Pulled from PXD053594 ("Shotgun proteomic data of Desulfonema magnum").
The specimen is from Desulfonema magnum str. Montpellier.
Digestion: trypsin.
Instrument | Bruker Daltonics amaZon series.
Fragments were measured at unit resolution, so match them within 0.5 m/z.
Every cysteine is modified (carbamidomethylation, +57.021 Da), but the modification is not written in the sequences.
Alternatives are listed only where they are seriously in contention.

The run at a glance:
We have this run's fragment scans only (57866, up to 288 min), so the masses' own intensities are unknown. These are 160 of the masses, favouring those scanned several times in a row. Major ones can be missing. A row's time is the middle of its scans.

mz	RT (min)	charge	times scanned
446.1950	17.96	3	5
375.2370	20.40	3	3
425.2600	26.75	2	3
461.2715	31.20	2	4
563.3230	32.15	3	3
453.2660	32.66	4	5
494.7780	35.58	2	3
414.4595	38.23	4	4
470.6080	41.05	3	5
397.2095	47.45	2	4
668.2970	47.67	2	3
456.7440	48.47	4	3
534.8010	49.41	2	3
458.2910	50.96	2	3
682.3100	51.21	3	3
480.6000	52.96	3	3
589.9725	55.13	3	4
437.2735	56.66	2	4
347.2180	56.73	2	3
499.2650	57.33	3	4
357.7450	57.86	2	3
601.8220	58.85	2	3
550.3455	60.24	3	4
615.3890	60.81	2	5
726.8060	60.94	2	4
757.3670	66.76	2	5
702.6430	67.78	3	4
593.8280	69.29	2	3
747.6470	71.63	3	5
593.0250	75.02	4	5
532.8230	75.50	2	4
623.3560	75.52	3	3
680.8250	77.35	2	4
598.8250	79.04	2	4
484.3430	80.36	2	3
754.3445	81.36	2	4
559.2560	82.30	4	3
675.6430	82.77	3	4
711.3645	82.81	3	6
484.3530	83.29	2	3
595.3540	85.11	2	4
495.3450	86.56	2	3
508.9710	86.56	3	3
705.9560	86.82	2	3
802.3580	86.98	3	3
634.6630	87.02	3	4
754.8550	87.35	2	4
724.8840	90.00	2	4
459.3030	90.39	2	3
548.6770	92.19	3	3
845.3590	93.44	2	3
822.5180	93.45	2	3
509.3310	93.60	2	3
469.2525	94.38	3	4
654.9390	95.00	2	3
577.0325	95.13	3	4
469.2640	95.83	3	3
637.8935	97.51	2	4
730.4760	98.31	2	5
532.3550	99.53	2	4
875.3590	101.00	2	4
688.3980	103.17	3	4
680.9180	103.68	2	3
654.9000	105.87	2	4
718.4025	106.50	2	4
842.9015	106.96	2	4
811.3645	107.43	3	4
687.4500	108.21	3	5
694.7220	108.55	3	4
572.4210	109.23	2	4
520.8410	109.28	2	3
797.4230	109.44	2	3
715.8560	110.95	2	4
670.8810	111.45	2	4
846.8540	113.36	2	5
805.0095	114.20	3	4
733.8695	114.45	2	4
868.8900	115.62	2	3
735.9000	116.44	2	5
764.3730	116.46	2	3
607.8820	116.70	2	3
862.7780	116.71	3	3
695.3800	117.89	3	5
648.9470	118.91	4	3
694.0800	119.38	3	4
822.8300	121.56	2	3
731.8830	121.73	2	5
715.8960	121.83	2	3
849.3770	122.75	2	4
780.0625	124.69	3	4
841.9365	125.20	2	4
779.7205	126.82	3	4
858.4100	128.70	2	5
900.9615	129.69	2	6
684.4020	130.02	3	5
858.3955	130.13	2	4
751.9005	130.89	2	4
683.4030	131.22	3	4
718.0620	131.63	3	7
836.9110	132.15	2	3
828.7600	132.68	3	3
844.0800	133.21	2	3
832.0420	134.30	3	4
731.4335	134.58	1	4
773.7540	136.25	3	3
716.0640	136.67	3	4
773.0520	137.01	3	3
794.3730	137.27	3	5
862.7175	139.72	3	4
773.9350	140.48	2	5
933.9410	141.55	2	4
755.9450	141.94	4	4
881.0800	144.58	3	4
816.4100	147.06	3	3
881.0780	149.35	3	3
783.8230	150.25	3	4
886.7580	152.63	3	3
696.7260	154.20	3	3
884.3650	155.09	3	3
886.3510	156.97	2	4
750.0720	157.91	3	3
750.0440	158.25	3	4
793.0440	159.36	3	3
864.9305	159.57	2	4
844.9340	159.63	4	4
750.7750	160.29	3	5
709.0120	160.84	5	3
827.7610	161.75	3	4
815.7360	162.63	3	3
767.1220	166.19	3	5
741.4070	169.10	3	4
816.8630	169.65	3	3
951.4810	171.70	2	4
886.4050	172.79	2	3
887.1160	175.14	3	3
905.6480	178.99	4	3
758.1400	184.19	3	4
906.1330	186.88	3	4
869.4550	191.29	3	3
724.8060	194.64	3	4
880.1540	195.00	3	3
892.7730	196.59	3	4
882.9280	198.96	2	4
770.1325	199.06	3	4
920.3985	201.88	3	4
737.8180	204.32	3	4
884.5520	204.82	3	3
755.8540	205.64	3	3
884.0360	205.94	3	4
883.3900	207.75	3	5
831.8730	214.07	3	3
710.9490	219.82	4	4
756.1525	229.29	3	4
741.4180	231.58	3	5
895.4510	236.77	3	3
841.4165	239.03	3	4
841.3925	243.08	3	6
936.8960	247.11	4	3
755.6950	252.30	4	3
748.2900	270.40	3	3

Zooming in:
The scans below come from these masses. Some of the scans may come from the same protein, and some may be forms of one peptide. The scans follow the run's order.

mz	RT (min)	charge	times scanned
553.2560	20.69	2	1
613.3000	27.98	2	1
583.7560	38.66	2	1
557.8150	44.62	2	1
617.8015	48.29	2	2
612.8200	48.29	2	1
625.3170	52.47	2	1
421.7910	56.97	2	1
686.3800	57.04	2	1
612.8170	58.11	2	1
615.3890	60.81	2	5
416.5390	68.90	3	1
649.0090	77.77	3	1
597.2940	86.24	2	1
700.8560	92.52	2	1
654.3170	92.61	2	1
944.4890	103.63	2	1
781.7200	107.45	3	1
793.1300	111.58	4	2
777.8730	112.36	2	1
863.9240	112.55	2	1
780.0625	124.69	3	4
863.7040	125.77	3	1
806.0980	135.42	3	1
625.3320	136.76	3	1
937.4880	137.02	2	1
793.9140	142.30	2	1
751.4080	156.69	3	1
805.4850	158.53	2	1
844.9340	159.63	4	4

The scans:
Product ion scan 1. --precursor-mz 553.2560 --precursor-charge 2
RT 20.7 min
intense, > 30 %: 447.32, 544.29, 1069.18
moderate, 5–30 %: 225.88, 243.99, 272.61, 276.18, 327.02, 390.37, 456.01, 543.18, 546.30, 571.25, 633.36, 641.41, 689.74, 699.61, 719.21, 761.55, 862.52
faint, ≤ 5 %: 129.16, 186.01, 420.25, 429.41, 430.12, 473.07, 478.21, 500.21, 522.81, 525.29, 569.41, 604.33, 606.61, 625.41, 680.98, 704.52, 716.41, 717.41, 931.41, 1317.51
Peptide call: NETGASVGNTR
Estimated probability: 99%
Could also be: none
Source protein: Formylmethanofuran dehydrogenase subunit E domain-containing protein (dnm_057640, A0A975BQA2)
Fragment matches:
| m/z | ion |
|---|---|
| 225.88 | b2-H2O |
| 243.99 | b2 |
| 276.18 | y2 |
| 327.02 | b3-H2O |
| 390.37 | y3 |
| 429.41 | y4-H2O |
| 430.12 | y4-NH3 |
| 447.32 | y4 |
| 473.07 | b5 |
| 543.18 | b6-NH3 |
| 544.29 | p-H2O^2+ |
| 546.30 | y5 |
| 633.36 | y6 |
| 641.41 | b7-H2O |
| 704.52 | y7 |
| 716.41 | b8 |
| 761.55 | y8 |
| 862.52 | y9 |
| 931.41 | b10 |

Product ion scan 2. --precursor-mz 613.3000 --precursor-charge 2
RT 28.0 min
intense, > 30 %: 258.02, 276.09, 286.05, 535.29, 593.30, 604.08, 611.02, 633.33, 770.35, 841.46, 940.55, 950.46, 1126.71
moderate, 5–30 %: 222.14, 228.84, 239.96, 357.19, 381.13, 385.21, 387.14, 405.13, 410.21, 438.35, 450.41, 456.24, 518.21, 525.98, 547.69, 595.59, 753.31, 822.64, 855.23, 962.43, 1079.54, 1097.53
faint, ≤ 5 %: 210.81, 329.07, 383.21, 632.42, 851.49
Peptide call: VGEVAHPMEEK
Estimated probability: 99%
Could also be: none
Source protein: Desulfoferrodoxin (dfx, A0A975BW55)
Fragment matches:
| m/z | ion |
|---|---|
| 258.02 | a3 |
| 276.09 | y2 |
| 286.05 | b3 |
| 357.19 | a4 |
| 385.21 | b4 |
| 387.14 | y3-H2O |
| 405.13 | y3 |
| 438.35 | b5-H2O |
| 456.24 | b5 |
| 518.21 | y4-H2O |
| 535.29 | y9^2+ |
| 593.30 | b6 |
| 604.08 | p-H2O^2+ |
| 633.33 | y5 |
| 753.31 | y6-NH3 |
| 770.35 | y6 |
| 841.46 | y7 |
| 940.55 | y8 |
| 950.46 | b9 |
| 1079.54 | b10 |
| 1126.71 | y10 |

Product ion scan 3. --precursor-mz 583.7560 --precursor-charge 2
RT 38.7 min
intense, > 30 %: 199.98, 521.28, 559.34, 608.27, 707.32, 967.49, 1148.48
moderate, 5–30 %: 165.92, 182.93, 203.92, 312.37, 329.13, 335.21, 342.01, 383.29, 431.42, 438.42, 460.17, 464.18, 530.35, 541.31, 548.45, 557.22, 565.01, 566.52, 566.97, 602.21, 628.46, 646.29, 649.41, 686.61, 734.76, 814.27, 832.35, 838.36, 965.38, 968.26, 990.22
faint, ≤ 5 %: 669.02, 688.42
Peptide call: AQEMVSGEMGK
Estimated probability: 99%
Could also be: none
Source protein: Nucleoid-associated protein dnm_020120 (dnm_020120, A0A975GLU4)
Fragment matches:
| m/z | ion |
|---|---|
| 182.93 | b2-NH3 |
| 199.98 | b2 |
| 329.13 | b3 |
| 335.21 | y3 |
| 460.17 | b4 |
| 464.18 | y4 |
| 521.28 | y5 |
| 541.31 | b5-H2O |
| 548.45 | y10^2+ |
| 559.34 | b5 |
| 608.27 | y6 |
| 646.29 | b6 |
| 707.32 | y7 |
| 814.27 | b8-H2O |
| 832.35 | b8 |
| 838.36 | y8 |
| 967.49 | y9 |

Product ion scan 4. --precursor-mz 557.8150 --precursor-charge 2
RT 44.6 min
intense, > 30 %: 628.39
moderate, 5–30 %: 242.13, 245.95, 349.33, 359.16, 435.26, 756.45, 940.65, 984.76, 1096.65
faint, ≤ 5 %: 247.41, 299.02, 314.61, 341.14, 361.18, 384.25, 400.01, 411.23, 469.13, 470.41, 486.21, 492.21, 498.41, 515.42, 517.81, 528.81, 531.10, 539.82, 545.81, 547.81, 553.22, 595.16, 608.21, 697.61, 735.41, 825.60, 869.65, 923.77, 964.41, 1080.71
Peptide call: MNLKPLQDR
Estimated probability: 99%
Could also be: none
Source protein: Co-chaperonin GroES (groS, A0A975BW24)
Fragment matches:
| m/z | ion |
|---|---|
| 245.95 | b2 |
| 314.61 | y5^2+ |
| 341.14 | b3-H2O |
| 349.33 | b6^2+ |
| 359.16 | b3 |
| 435.26 | y7^2+ |
| 469.13 | b4-H2O |
| 628.39 | y5 |
| 756.45 | y6 |
| 869.65 | y7 |
| 940.65 | b8 |

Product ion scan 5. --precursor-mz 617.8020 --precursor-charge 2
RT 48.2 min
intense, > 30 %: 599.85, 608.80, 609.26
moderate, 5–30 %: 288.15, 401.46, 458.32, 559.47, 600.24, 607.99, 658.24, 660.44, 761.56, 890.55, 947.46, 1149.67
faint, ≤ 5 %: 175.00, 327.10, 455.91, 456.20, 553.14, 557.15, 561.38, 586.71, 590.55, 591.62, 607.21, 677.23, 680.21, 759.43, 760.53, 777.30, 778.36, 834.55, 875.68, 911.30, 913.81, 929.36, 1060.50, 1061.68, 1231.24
Peptide call: GGTEETTTGIIR
Estimated probability: 99%
Could also be: none
Source protein: Adenosylhomocysteinase (ahcY, A0A975GNU8)
Fragment matches:
| m/z | ion |
|---|---|
| 175.00 | y1 |
| 288.15 | y2 |
| 327.10 | b4-H2O |
| 401.46 | y3 |
| 456.20 | b5-H2O |
| 458.32 | y4 |
| 557.15 | b6-H2O |
| 559.47 | y5 |
| 608.80 | p-H2O^2+ |
| 658.24 | b7-H2O |
| 660.44 | y6 |
| 759.43 | b8-H2O |
| 760.53 | b8-H2O isotope |
| 761.56 | y7 |
| 777.30 | b8 |
| 834.55 | b9 |
| 890.55 | y8 |
| 929.36 | b10-H2O |
| 947.46 | b10 |
| 1060.50 | b11 |
| 1061.68 | b11 isotope |

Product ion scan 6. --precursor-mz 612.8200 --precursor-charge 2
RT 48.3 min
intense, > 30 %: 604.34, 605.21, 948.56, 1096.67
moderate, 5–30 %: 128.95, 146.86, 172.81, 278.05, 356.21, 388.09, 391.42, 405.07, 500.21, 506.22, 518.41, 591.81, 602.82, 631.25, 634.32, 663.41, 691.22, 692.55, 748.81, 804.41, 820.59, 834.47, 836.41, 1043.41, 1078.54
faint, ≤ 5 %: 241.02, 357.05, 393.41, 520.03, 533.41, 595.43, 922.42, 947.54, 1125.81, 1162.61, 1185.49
Peptide call: KFEQATEIMK
Estimated probability: 99%
Could also be: none
Source protein: DUF8180 domain-containing protein (dnm_082040, A0A975GSK5)
Fragment matches:
| m/z | ion |
|---|---|
| 128.95 | y1-H2O |
| 278.05 | y2 |
| 388.09 | b3-NH3 |
| 391.42 | y3 |
| 533.41 | b4 |
| 692.55 | y6 |
| 820.59 | y7 |
| 834.47 | b7 |
| 947.54 | b8 |
| 1078.54 | b9 |
| 1096.67 | y9 |

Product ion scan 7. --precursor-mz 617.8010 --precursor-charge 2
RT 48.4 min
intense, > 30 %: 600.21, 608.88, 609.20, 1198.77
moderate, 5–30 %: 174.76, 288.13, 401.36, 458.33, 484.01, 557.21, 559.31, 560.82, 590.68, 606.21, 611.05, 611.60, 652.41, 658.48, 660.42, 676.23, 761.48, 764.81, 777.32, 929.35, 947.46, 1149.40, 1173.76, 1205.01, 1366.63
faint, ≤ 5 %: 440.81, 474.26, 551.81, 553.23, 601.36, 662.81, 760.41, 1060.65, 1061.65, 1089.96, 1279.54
The same precursor as scan 5 and at about the same time. The peaks in common include that scan's b10, b11, y2, y3, y4, y5, y6 and y7.
Peptide call: GGTEETTTGIIR
Estimated probability: 99%
Could also be: none
Source protein: Adenosylhomocysteinase (ahcY, A0A975GNU8)
Fragment matches:
| m/z | ion |
|---|---|
| 288.13 | y2 |
| 401.36 | y3 |
| 458.33 | y4 |
| 474.26 | b5 |
| 551.81 | y10-H2O^2+ |
| 557.21 | b6-H2O |
| 559.31 | y5 |
| 560.82 | y10^2+ |
| 608.88 | p-H2O^2+ |
| 660.42 | y6 |
| 676.23 | b7 |
| 761.48 | y7 |
| 777.32 | b8 |
| 929.35 | b10-H2O |
| 947.46 | b10 |
| 1060.65 | b11 |

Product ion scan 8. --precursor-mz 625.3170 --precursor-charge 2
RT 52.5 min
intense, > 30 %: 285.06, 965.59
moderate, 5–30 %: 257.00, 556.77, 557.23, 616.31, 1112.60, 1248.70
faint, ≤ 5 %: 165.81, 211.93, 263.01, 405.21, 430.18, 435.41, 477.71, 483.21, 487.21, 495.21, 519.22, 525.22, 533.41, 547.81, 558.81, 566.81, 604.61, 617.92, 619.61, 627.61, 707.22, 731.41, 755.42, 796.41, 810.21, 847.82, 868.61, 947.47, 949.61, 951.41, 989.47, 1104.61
Peptide call: HFPLTETYNK
Estimated probability: 99%
Could also be: none
Source protein: Formylmethanofuran dehydrogenase subunit E domain-containing protein (dnm_057640, A0A975BQA2)
Fragment matches:
| m/z | ion |
|---|---|
| 257.00 | a2 |
| 285.06 | b2 |
| 483.21 | y8^2+ |
| 495.21 | b4 |
| 525.22 | y4 |
| 547.81 | y9-H2O^2+ |
| 556.77 | y9^2+ |
| 616.31 | p-H2O^2+ |
| 707.22 | b6-H2O |
| 755.42 | y6 |
| 868.61 | y7 |
| 947.47 | y8-H2O |
| 965.59 | y8 |
| 989.47 | b8 |
| 1112.60 | y9 |

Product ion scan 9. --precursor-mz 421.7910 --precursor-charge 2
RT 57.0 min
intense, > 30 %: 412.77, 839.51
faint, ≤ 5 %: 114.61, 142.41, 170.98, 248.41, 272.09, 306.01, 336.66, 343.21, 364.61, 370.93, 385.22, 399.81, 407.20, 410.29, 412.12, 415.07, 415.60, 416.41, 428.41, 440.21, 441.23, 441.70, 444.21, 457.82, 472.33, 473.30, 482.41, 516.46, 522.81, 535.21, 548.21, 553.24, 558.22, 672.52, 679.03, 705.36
Peptide call: no reliable match

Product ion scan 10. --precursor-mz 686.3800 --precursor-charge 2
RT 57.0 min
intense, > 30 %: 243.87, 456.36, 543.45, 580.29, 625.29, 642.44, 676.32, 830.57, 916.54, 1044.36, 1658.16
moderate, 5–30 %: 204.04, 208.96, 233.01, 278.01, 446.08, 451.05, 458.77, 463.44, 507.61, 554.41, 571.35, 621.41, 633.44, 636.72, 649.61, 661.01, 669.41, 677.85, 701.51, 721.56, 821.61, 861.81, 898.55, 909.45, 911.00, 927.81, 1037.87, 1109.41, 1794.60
Peptide call: LVDKSPVAVQMGK
Estimated probability: 99%
Could also be: none
Source protein: Enoyl-CoA hydratase domain-containing protein 3, mitochondrial (dnm_035630, A0A975BKS0)
Fragment matches:
| m/z | ion |
|---|---|
| 204.04 | y2 |
| 456.36 | b4 |
| 458.77 | y9^2+ |
| 463.44 | y4 |
| 543.45 | b5 |
| 571.35 | y11-H2O^2+ |
| 580.29 | y11^2+ |
| 633.44 | y6 |
| 721.56 | b7-H2O |
| 898.55 | y9-H2O |
| 909.45 | b9 |
| 916.54 | y9 |
| 1037.87 | b10 |
| 1044.36 | y10 |

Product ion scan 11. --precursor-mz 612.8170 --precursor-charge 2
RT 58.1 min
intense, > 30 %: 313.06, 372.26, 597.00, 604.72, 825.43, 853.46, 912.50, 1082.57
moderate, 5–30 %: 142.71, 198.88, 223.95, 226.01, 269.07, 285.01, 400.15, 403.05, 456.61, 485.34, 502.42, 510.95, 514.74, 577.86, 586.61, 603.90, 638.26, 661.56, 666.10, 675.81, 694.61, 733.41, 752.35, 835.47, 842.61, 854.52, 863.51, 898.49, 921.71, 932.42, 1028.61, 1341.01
Peptide call: AAGISPDQIPQK
Estimated probability: 90%
Could also be: none
Source protein: Formylmethanofuran dehydrogenase subunit E domain-containing protein (dnm_050850, A0A975GQK4)
Fragment matches:
| m/z | ion |
|---|---|
| 313.06 | b4 |
| 372.26 | y3 |
| 400.15 | b5 |
| 456.61 | y8^2+ |
| 485.34 | y4 |
| 603.90 | p-H2O^2+ |
| 604.72 | p-NH3^2+ |
| 825.43 | y7 |
| 835.47 | b9-H2O |
| 853.46 | b9 |
| 854.52 | b9 isotope |
| 912.50 | y8 |
| 932.42 | b10-H2O |
| 1082.57 | y10 |

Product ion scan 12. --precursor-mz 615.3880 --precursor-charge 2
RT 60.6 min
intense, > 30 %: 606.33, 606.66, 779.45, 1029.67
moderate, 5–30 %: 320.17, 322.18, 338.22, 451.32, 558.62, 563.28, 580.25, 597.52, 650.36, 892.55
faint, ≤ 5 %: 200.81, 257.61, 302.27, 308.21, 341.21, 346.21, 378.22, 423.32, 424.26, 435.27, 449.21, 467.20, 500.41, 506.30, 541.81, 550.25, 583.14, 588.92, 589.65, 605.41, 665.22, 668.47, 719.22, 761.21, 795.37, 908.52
Peptide call: LKKVNPVLYR
Estimated probability: 95%
Could also be: none
Source protein: Uncharacterized protein (dnm_033100, A0A975BLE7)
Fragment matches:
| m/z | ion |
|---|---|
| 320.17 | y2-H2O |
| 338.22 | y2 |
| 451.32 | y3 or b4-H2O |
| 550.25 | y4 |
| 558.62 | y9^2+ |
| 606.66 | p-H2O^2+ |
| 779.45 | b7 |
| 892.55 | b8 |

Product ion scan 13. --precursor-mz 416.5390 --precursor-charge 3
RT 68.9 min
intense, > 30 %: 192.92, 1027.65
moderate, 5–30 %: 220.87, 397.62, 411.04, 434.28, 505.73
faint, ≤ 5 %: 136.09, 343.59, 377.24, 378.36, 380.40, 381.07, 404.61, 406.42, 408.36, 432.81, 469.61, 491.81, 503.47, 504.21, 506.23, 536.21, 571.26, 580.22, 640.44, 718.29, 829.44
Peptide call: GYCNLHGLWK
Estimated probability: 99%
Could also be: none
Source protein: Desulfoferrodoxin (dfx, A0A975BW55)
Fragment matches:
| m/z | ion |
|---|---|
| 136.09 | immonium Y |
| 192.92 | a2 |
| 220.87 | b2 |
| 343.59 | y8^3+ |
| 397.62 | y9^3+ |
| 434.28 | y7^2+ |
| 640.44 | y5 |
| 1027.65 | y8 |

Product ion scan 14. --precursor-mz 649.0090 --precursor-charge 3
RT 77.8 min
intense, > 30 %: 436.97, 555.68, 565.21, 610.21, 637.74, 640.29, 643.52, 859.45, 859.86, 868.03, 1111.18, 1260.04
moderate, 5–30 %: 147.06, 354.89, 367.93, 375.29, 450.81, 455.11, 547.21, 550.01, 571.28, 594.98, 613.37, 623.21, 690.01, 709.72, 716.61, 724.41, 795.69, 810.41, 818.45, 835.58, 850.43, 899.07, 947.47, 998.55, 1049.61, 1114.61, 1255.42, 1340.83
Peptide call: VQVKPGLIYENEEVAEK
Estimated probability: 90%
Could also be: none
Source protein: Hydantoinase/oxoprolinase (dnm_078060, A0A975BUT3)
Fragment matches:
| m/z | ion |
|---|---|
| 147.06 | y1 |
| 555.68 | y9^2+ |
| 810.41 | y14^2+ |
| 818.45 | y7 |
| 835.58 | b8 or b15^2+ |
| 859.45 | y15^2+ |
| 947.47 | y8 |
| 998.55 | b9 |

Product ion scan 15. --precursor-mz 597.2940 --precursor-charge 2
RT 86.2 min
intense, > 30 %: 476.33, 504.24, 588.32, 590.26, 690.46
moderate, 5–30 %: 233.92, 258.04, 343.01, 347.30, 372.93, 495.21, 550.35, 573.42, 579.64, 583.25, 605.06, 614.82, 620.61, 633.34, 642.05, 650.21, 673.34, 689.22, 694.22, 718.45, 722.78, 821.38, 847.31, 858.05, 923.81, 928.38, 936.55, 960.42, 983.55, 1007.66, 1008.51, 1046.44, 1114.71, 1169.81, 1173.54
Peptide call: DAADMTLEISK
Estimated probability: 99%
Could also be: none
Source protein: DUF8180 domain-containing protein (dnm_082040, A0A975GSK5)
Fragment matches:
| m/z | ion |
|---|---|
| 258.04 | b3 |
| 347.30 | y3 |
| 476.33 | y4 |
| 504.24 | b5 |
| 588.32 | p-H2O^2+ |
| 605.06 | b6 |
| 673.34 | y6-NH3 |
| 690.46 | y6 |
| 718.45 | b7 |
| 821.38 | y7 |
| 847.31 | b8 |
| 936.55 | y8 |
| 960.42 | b9 |
| 1007.66 | y9 |
| 1008.51 | y9 isotope |

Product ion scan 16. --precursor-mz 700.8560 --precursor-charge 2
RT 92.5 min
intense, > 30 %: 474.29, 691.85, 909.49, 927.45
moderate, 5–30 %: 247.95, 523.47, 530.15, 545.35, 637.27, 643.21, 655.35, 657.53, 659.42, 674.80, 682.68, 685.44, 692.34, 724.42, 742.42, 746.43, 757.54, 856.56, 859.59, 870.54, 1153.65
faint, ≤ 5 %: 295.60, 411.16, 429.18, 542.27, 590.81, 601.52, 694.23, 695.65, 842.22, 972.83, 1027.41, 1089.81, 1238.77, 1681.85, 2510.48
Peptide call: EAIDILSNAPETK
Estimated probability: 99%
Could also be: none
Source protein: Formylmethanofuran dehydrogenase subunit E domain-containing protein (dnm_057640, A0A975BQA2)
Fragment matches:
| m/z | ion |
|---|---|
| 411.16 | b4-H2O |
| 429.18 | b4 |
| 474.29 | y4 |
| 542.27 | b5 |
| 545.35 | y5 |
| 637.27 | b6-H2O |
| 655.35 | b6 |
| 659.42 | y6 |
| 691.85 | p-H2O^2+ |
| 724.42 | b7-H2O |
| 742.42 | b7 |
| 746.43 | y7 |
| 856.56 | b8 |
| 859.59 | y8 |
| 909.49 | b9-H2O |
| 927.45 | b9 |
| 1153.65 | b11 |

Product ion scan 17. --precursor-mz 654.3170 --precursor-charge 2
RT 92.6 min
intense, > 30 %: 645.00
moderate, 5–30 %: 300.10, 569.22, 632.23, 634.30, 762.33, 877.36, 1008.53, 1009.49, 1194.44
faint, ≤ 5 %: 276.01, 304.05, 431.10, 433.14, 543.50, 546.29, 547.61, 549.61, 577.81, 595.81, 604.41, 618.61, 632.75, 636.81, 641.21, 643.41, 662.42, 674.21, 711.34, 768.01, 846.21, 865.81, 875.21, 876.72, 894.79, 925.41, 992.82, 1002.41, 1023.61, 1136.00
Peptide call: LWDMKSRSER
Estimated probability: 70%
Could also be: something else, 30%
Source protein: WD40-repeat-containing (dnm_068770, A0A975BSJ6), if the peptide is right
Fragment matches:
| m/z | ion |
|---|---|
| 300.10 | b2 |
| 304.05 | y2 |
| 546.29 | b4 |
| 634.30 | y5 |
| 645.00 | p-H2O^2+ |
| 674.21 | b5 |
| 762.33 | y6 |
| 1008.53 | y8 |
| 1009.49 | y8 isotope |
| 1194.44 | y9 |

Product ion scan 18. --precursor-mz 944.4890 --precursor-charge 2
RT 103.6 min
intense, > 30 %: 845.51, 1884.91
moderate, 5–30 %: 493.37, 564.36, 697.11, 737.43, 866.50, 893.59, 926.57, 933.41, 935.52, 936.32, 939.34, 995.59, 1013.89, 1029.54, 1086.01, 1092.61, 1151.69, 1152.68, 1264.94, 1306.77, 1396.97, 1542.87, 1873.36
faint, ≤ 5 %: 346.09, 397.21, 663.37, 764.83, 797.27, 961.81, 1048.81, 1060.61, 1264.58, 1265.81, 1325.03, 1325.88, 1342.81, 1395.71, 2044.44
Peptide call: VVPAEKLEEETVAFAQK
Estimated probability: 99%
Could also be: none
Source protein: Enoyl-CoA hydratase domain-containing protein 3, mitochondrial (dnm_035630, A0A975BKS0)
Fragment matches:
| m/z | ion |
|---|---|
| 346.09 | y3 |
| 493.37 | y4 |
| 564.36 | y5 |
| 663.37 | y6 |
| 697.11 | y12^2+ |
| 737.43 | b7 |
| 797.27 | y14^2+ |
| 845.51 | y15^2+ |
| 866.50 | b8 |
| 893.59 | y8 |
| 935.52 | p-H2O^2+ |
| 995.59 | b9 |
| 1151.69 | y10 |
| 1152.68 | y10 isotope |
| 1264.94 | y11 |
| 1265.81 | y11 isotope |
| 1306.77 | b12-H2O |
| 1395.71 | b13 |
| 1542.87 | b14 |

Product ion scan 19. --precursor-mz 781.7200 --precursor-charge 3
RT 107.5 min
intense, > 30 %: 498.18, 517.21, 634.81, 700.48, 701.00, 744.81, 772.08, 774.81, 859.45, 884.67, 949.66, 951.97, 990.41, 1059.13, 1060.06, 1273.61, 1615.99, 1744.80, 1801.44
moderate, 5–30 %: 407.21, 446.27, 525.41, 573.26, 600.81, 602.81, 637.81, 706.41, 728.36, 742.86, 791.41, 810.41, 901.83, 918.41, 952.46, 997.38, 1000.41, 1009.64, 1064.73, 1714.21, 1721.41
Peptide call: ILVDTGEMNPIQSAEREDAVR
Estimated probability: 99%
Could also be: none
Source protein: Metallo-beta-lactamase domains-containing protein (dnm_010110, A0A975BGJ4)
Fragment matches:
| m/z | ion |
|---|---|
| 637.81 | y11^2+ |
| 706.41 | y19^3+ |
| 728.36 | b7 |
| 742.86 | y13^2+ |
| 859.45 | b8 |
| 901.83 | y16^2+ |
| 951.97 | y17^2+ |
| 1000.41 | b18^2+ or y18-H2O^2+ |
| 1009.64 | y18^2+ |
| 1059.13 | y19^2+ |
| 1273.61 | y11 |
| 1615.99 | y14 |
| 1744.80 | y15 |

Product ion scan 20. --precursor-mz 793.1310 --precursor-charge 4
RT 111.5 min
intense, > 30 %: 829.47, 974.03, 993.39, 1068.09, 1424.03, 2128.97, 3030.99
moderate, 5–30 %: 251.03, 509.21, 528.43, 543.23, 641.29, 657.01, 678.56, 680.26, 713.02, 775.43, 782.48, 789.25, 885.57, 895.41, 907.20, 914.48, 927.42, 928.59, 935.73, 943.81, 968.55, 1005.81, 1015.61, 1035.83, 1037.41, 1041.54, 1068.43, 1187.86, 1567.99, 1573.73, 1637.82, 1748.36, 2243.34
Peptide call: HINSLLDNKPQYTMDDGADLVSTLHSER
Estimated probability: 99%
Could also be: none
Source protein: Adenosylhomocysteinase (ahcY, A0A975GNU8)
Fragment matches:
| m/z | ion |
|---|---|
| 251.03 | b2 |
| 528.43 | y4 |
| 641.29 | y5 |
| 678.56 | b6 |
| 680.26 | y18^3+ |
| 775.43 | b7-H2O or b21-H2O^3+ |
| 829.47 | y7 |
| 907.20 | y24^3+ |
| 927.42 | b25^3+ |
| 928.59 | y8 |
| 943.81 | b16^2+ |
| 974.03 | y26^3+ |
| 993.39 | b27-H2O^3+ |
| 1005.81 | y27-H2O^3+ |
| 1035.83 | b9 |
| 1041.54 | y9 |
| 1068.09 | y19^2+ |
| 1424.03 | b12 |
| 1637.82 | b14-H2O |
| 2128.97 | b19 |

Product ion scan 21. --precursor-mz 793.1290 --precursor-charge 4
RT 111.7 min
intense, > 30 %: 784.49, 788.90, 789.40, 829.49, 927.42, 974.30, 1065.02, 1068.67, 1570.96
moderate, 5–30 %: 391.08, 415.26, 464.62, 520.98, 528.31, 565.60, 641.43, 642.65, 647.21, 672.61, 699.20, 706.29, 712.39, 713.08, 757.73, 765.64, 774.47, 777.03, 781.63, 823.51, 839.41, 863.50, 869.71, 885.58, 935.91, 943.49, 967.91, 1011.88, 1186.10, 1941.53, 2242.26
The same precursor as scan 20 and at about the same time. Shared peaks include scan 20's b16^2+, b25^3+, y4, y5, y7 and y26^3+.
Peptide call: HINSLLDNKPQYTMDDGADLVSTLHSER
Estimated probability: 99%
Could also be: none
Source protein: Adenosylhomocysteinase (ahcY, A0A975GNU8)
Fragment matches:
| m/z | ion |
|---|---|
| 391.08 | y3 |
| 415.26 | y7^2+ |
| 528.31 | y4 |
| 565.60 | b5 |
| 641.43 | y5 |
| 712.39 | b12^2+ or y19^3+ |
| 757.73 | y14^2+ |
| 788.90 | p-H2O^4+ |
| 823.51 | y15^2+ |
| 829.49 | y7 |
| 927.42 | b25^3+ |
| 935.91 | y25^3+ |
| 943.49 | b16^2+ |
| 974.30 | y26^3+ |
| 1011.88 | y27^3+ |
| 1065.02 | b19^2+ |
| 2242.26 | b20 |

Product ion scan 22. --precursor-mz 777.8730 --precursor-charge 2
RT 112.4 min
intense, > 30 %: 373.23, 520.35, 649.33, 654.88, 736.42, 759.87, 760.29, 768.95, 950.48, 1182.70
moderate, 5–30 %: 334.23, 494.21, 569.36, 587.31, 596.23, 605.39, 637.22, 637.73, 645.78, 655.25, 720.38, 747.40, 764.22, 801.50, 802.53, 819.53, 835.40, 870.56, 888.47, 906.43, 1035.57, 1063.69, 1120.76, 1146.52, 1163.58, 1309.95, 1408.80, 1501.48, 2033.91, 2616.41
Peptide call: VFSTGIDVSEFPEK
Estimated probability: 99%
Could also be: none
Source protein: Enoyl-CoA hydratase domain-containing protein 3, mitochondrial (dnm_035630, A0A975BKS0)
Fragment matches:
| m/z | ion |
|---|---|
| 334.23 | b3 |
| 373.23 | y3 |
| 520.35 | y4 |
| 587.31 | b6-H2O |
| 605.39 | b6 |
| 645.78 | y12-H2O^2+ |
| 649.33 | y5 |
| 654.88 | y12^2+ |
| 720.38 | b7 |
| 736.42 | y6 |
| 768.95 | p-H2O^2+ |
| 801.50 | b8-H2O |
| 819.53 | b8 |
| 835.40 | y7 |
| 888.47 | b9-H2O |
| 906.43 | b9 |
| 950.48 | y8 |
| 1035.57 | b10 |
| 1063.69 | y9 |
| 1120.76 | y10 |
| 1182.70 | b11 |
| 1408.80 | b13 |

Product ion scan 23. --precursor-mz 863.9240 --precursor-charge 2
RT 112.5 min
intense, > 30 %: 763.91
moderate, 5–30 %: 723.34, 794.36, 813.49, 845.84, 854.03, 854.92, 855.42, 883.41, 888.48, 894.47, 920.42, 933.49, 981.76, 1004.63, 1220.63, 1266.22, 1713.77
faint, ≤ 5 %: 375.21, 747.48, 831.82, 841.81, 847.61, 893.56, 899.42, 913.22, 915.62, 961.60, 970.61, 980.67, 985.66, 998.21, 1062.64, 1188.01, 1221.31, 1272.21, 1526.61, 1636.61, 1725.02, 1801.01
Peptide call: VTPSAGSFSVAFDNVTK
Estimated probability: 90%
Could also be: none
Source protein: Dockerin domain-containing protein (dnm_085360, A0A975GSW1)
Fragment matches:
| m/z | ion |
|---|---|
| 723.34 | y6 |
| 747.48 | b8 |
| 763.91 | y15^2+ |
| 794.36 | y7 |
| 854.92 | p-H2O^2+ |
| 893.56 | y8 |
| 915.62 | b10-H2O |
| 933.49 | b10 |
| 980.67 | y9 |
| 1004.63 | b11 |
| 1526.61 | y15 |

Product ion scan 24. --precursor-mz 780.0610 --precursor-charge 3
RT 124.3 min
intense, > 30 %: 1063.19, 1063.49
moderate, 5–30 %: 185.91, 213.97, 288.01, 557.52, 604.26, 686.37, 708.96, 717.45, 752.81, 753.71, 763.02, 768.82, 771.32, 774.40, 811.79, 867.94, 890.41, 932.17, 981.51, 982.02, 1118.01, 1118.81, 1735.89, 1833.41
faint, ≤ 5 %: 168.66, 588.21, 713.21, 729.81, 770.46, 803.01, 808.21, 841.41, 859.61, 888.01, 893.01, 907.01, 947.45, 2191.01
Peptide call: NVYVQIYSGLLETSTSEHAAR
Estimated probability: 90%
Could also be: none
Source protein: ATP synthase gamma chain (atpG, A0A975BWY2)
Fragment matches:
| m/z | ion |
|---|---|
| 185.91 | a2 |
| 213.97 | b2 |
| 604.26 | b5 |
| 686.37 | y13^2+ |
| 708.96 | y19^3+ |
| 717.45 | b6 |
| 729.81 | y14^2+ |
| 771.32 | y7 |
| 774.40 | p-H2O^3+ |
| 811.79 | y15^2+ |
| 841.41 | y8-NH3 |
| 867.94 | y16^2+ |
| 932.17 | y17^2+ |
| 981.51 | y18^2+ |
| 1063.49 | y19^2+ |

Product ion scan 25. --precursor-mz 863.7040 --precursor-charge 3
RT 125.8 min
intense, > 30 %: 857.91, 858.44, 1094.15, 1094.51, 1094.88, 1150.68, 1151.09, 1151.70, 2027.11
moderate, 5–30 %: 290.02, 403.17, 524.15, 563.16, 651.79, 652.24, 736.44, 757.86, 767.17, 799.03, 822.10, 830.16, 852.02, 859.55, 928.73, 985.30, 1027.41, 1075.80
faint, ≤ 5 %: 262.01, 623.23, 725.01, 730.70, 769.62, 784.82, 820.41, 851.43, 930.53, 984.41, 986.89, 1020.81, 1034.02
Peptide call: CELCGNIVEVLHGGEGELVCCGK
Estimated probability: 99%
Could also be: none
Source protein: Desulfoferrodoxin (dfx, A0A975BW55)
Fragment matches:
| m/z | ion |
|---|---|
| 262.01 | a2 |
| 290.02 | b2 |
| 403.17 | b3 |
| 524.15 | y4 |
| 563.16 | b4 |
| 623.23 | y5 |
| 652.24 | y12^2+ |
| 736.44 | y6 |
| 757.86 | y14^2+ |
| 822.10 | y15^2+ |
| 857.91 | p-H2O^3+ |
| 928.73 | y17^2+ |
| 984.41 | b18^2+ |
| 985.30 | y18^2+ |
| 1075.80 | b9 |
| 1094.15 | y20^2+ |
| 1150.68 | y21^2+ |
| 2027.11 | y19 |

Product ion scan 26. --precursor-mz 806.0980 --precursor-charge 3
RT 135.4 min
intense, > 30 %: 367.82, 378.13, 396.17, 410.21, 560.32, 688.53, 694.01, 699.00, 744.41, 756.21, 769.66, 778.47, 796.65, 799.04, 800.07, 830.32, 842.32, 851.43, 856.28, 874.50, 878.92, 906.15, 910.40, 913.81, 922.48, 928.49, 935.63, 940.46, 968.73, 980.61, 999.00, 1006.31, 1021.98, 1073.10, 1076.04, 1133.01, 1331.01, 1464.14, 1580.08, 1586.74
Peptide call: HEGMSQEEIISGVLDGHIVIPR
Estimated probability: 99%
Could also be: none
Source protein: Phosphomethylpyrimidine synthase (thiC, A0A975BTF1)
Fragment matches:
| m/z | ion |
|---|---|
| 367.82 | y6^2+ |
| 688.53 | y13^2+ |
| 756.21 | b14^2+ |
| 800.07 | p-H2O^3+ |
| 842.32 | b16^2+ |
| 910.40 | b17^2+ |
| 928.49 | b8 |
| 1073.10 | b20^2+ |
| 1076.04 | y20^2+ |

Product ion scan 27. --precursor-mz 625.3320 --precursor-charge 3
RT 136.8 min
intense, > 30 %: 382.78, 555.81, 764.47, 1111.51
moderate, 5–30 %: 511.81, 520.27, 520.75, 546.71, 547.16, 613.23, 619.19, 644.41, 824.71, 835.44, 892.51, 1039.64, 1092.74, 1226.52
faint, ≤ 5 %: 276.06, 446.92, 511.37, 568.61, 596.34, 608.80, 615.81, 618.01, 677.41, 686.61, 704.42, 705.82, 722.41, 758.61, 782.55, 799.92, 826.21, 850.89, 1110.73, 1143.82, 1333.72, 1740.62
Peptide call: IISIANAVAEGAPYDLTR
Estimated probability: 90%
Could also be: none
Source protein: Formylmethanofuran dehydrogenase subunit E domain-containing protein (dnm_057640, A0A975BQA2)
Fragment matches:
| m/z | ion |
|---|---|
| 382.78 | y6^2+ |
| 446.92 | y8^2+ |
| 520.27 | b11^2+ |
| 546.71 | y10^2+ or b12-H2O^2+ |
| 555.81 | b12^2+ |
| 596.34 | y11^2+ |
| 764.47 | y6 |
| 782.55 | b8 |
| 799.92 | b16^2+ |
| 824.71 | y16^2+ |
| 835.44 | y7 |
| 892.51 | y8 |
| 1039.64 | b11 |
| 1110.73 | b12 |

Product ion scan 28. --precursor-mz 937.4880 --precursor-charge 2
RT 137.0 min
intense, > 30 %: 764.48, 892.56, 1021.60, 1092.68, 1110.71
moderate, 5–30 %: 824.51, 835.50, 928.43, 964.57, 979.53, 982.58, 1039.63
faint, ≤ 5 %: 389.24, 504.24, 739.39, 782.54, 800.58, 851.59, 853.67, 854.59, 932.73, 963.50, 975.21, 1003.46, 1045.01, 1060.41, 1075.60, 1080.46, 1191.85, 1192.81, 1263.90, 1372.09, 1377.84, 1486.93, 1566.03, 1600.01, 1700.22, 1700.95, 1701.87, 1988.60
Same neutral mass as scan 27, in a different charge state and at about the same time. The peaks in common include scan 27's b8, b11, b12, y6, y7, y8 and y16^2+.
Peptide call: IISIANAVAEGAPYDLTR
Estimated probability: 99%
Could also be: none
Source protein: Formylmethanofuran dehydrogenase subunit E domain-containing protein (dnm_057640, A0A975BQA2)
Fragment matches:
| m/z | ion |
|---|---|
| 389.24 | y3 |
| 504.24 | y4 |
| 764.48 | y6 |
| 782.54 | b8 |
| 824.51 | y16^2+ |
| 835.50 | y7 |
| 853.67 | b9 |
| 892.56 | y8 |
| 928.43 | p-H2O^2+ |
| 964.57 | b10-H2O |
| 982.58 | b10 |
| 1021.60 | y9 |
| 1039.63 | b11 |
| 1075.60 | y10-NH3 |
| 1092.68 | y10 |
| 1110.71 | b12 |

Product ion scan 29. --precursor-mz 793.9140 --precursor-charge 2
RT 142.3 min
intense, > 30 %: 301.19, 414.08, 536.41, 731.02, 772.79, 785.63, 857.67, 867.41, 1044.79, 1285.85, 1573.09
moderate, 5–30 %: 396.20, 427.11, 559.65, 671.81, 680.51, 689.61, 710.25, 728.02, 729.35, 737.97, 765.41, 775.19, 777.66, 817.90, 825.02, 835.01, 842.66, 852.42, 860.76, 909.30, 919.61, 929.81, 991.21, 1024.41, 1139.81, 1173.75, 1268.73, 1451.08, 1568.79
Peptide call: HYIEWIEIIADGK
Estimated probability: 99%
Could also be: none
Source protein: Desulfoferrodoxin (dfx, A0A975BW55)
Fragment matches:
| m/z | ion |
|---|---|
| 301.19 | b2 |
| 396.20 | b3-H2O |
| 414.08 | b3 |
| 729.35 | b5 |
| 842.66 | b6 |
| 1044.79 | y9 |
| 1173.75 | y10 |
| 1268.73 | b10 |

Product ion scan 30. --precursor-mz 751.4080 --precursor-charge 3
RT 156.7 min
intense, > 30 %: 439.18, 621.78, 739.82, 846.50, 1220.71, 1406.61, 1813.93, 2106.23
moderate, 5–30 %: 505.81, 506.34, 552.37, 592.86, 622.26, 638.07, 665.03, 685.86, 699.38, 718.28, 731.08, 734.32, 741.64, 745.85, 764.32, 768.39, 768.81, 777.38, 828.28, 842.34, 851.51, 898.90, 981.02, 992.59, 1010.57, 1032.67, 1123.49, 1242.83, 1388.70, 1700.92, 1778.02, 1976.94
Peptide call: LINVHSASTSPLWFFLYEK
Estimated probability: 99%
Could also be: none
Source protein: Formylmethanofuran dehydrogenase subunit E domain-containing protein (dnm_057640, A0A975BQA2)
Fragment matches:
| m/z | ion |
|---|---|
| 439.18 | y3 |
| 505.81 | b10^2+ |
| 552.37 | y4 |
| 621.78 | y9^2+ |
| 638.07 | y16^3+ |
| 699.38 | y5 |
| 718.28 | b7-NH3 |
| 745.85 | p-H2O^3+ |
| 768.39 | b14-H2O^2+ |
| 777.38 | b14^2+ |
| 842.34 | b15-H2O^2+ or b15-NH3^2+ |
| 846.50 | y6 |
| 992.59 | b10-H2O |
| 1010.57 | b10 |
| 1032.67 | y7 |
| 1220.71 | b12 |
| 1242.83 | y9 |
| 1388.70 | b13-H2O |
| 1406.61 | b13 |
| 1700.92 | b15 |
| 1813.93 | b16 |
| 1976.94 | b17 |
| 2106.23 | b18 |

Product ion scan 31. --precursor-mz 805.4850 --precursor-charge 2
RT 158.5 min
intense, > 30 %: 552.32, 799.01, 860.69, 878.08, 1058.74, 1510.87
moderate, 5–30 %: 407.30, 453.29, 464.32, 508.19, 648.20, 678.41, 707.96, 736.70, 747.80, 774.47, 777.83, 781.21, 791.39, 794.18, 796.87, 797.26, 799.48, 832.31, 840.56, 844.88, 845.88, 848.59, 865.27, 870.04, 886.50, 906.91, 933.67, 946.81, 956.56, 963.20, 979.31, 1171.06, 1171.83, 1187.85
Peptide call: VPLLEPLGITLGPYK
Estimated probability: 99%
Could also be: none
Source protein: Hydantoinase/oxoprolinase (dnm_078060, A0A975BUT3)
Fragment matches:
| m/z | ion |
|---|---|
| 407.30 | y3 |
| 464.32 | y4 |
| 552.32 | b5 |
| 678.41 | y6 |
| 774.47 | y7-NH3 |
| 791.39 | y7 |
| 848.59 | y8 |
| 1058.74 | y10 |
| 1187.85 | y11 |
| 1510.87 | y14 |

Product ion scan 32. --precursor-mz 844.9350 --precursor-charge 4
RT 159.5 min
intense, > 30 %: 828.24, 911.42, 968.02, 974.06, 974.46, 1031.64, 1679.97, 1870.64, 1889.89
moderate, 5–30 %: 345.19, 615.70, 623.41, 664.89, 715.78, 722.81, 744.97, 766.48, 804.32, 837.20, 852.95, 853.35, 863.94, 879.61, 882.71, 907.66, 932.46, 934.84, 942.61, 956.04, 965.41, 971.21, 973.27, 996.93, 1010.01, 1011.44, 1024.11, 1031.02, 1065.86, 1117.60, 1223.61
Peptide call: SAFREDLIVLTNAGYAVIDGHTTQACLDGLR
Estimated probability: 99%
Could also be: none
Source protein: Formylmethanofuran dehydrogenase subunit E domain-containing protein (dnm_057640, A0A975BQA2)
Fragment matches:
| m/z | ion |
|---|---|
| 345.19 | y3 |
| 623.41 | b11^2+ |
| 664.89 | y12^2+ |
| 715.78 | b13^2+ |
| 722.81 | y13^2+ |
| 804.32 | y7 |
| 828.24 | y15^2+ |
| 863.94 | y16^2+ |
| 911.42 | b17^2+ |
| 932.46 | y8 or b8 |
| 965.41 | y18-NH3^2+ or y18-H2O^2+ |
| 968.02 | b18^2+ |
| 974.46 | y18^2+ |
| 1011.44 | b28^3+ |
| 1031.64 | b9 |
| 1223.61 | y23^2+ or b23^2+ |
| 1889.89 | y17 |

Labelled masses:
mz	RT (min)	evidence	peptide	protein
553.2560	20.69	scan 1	NETGASVGNTR	Formylmethanofuran dehydrogenase subunit E domain-containing protein (A0A975BQA2)
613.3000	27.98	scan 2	VGEVAHPMEEK	dfx
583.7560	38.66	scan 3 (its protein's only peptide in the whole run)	AQEMVSGEMGK	Nucleoid-associated protein dnm_020120 (A0A975GLU4) (rests on one peptide)
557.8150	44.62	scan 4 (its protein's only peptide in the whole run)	MNLKPLQDR	groS (rests on one peptide)
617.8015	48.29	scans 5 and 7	GGTEETTTGIIR	ahcY
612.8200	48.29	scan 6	KFEQATEIMK	DUF8180 domain-containing protein (A0A975GSK5)
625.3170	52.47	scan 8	HFPLTETYNK	Formylmethanofuran dehydrogenase subunit E domain-containing protein (A0A975BQA2)
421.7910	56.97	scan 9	unassigned	-
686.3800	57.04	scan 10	LVDKSPVAVQMGK	Enoyl-CoA hydratase domain-containing protein 3, mitochondrial (A0A975BKS0)
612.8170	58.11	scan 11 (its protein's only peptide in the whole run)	AAGISPDQIPQK	Formylmethanofuran dehydrogenase subunit E domain-containing protein (A0A975GQK4) (rests on one peptide)
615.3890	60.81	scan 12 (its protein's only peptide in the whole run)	LKKVNPVLYR	Uncharacterized protein (A0A975BLE7) (rests on one peptide)
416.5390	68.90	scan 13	GYCNLHGLWK	dfx
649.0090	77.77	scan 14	VQVKPGLIYENEEVAEK	Hydantoinase/oxoprolinase (A0A975BUT3)
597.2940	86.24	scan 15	DAADMTLEISK	DUF8180 domain-containing protein (A0A975GSK5)
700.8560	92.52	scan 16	EAIDILSNAPETK	Formylmethanofuran dehydrogenase subunit E domain-containing protein (A0A975BQA2)
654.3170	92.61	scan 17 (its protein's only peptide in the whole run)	LWDMKSRSER (uncertain)	WD40-repeat-containing (A0A975BSJ6), if the peptide is right (rests on one peptide)
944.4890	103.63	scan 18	VVPAEKLEEETVAFAQK	Enoyl-CoA hydratase domain-containing protein 3, mitochondrial (A0A975BKS0)
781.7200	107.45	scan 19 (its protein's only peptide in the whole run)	ILVDTGEMNPIQSAEREDAVR	Metallo-beta-lactamase domains-containing protein (A0A975BGJ4) (rests on one peptide)
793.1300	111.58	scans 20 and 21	HINSLLDNKPQYTMDDGADLVSTLHSER	ahcY
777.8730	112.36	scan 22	VFSTGIDVSEFPEK	Enoyl-CoA hydratase domain-containing protein 3, mitochondrial (A0A975BKS0)
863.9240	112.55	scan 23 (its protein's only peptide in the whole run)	VTPSAGSFSVAFDNVTK	Dockerin domain-containing protein (A0A975GSW1) (rests on one peptide)
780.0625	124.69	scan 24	NVYVQIYSGLLETSTSEHAAR	atpG
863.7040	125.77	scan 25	CELCGNIVEVLHGGEGELVCCGK	dfx
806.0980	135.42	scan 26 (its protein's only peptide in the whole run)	HEGMSQEEIISGVLDGHIVIPR	thiC (rests on one peptide)
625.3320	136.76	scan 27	IISIANAVAEGAPYDLTR	Formylmethanofuran dehydrogenase subunit E domain-containing protein (A0A975BQA2)
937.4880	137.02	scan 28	IISIANAVAEGAPYDLTR	Formylmethanofuran dehydrogenase subunit E domain-containing protein (A0A975BQA2)
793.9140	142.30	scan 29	HYIEWIEIIADGK	dfx
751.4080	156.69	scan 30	LINVHSASTSPLWFFLYEK	Formylmethanofuran dehydrogenase subunit E domain-containing protein (A0A975BQA2)
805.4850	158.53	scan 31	VPLLEPLGITLGPYK	Hydantoinase/oxoprolinase (A0A975BUT3)
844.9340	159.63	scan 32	SAFREDLIVLTNAGYAVIDGHTTQACLDGLR	Formylmethanofuran dehydrogenase subunit E domain-containing protein (A0A975BQA2)

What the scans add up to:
- Scans 1, 8, 16, 27, 28, 30 and 32: 6 peptides of Formylmethanofuran dehydrogenase subunit E domain-containing protein (dnm_057640, A0A975BQA2). These scans cover residues 54-127, 193-210 and 235-244 of its 398 residues.
- Scans 2, 13, 25 and 29: 4 peptides of Desulfoferrodoxin (dfx, A0A975BW55). These scans cover residues 10-32, 64-87 and 114-123 of its 124 residues.
- Scans 5, 7, 20 and 21: 2 peptides of Adenosylhomocysteinase (ahcY, A0A975GNU8). These scans cover residues 110-137 and 146-157 of its 418 residues.
- Scans 6 and 15: 2 peptides of DUF8180 domain-containing protein (dnm_082040, A0A975GSK5). These scans cover residues 73-93 of its 95 residues.
- Scans 10, 18 and 22: 3 peptides of Enoyl-CoA hydratase domain-containing protein 3, mitochondrial (dnm_035630, A0A975BKS0). These scans cover residues 60-73 and 180-209 of its 258 residues.
- Scans 14 and 31: 2 peptides of Hydantoinase/oxoprolinase (dnm_078060, A0A975BUT3). These scans cover residues 275-289 and 542-558 of its 563 residues.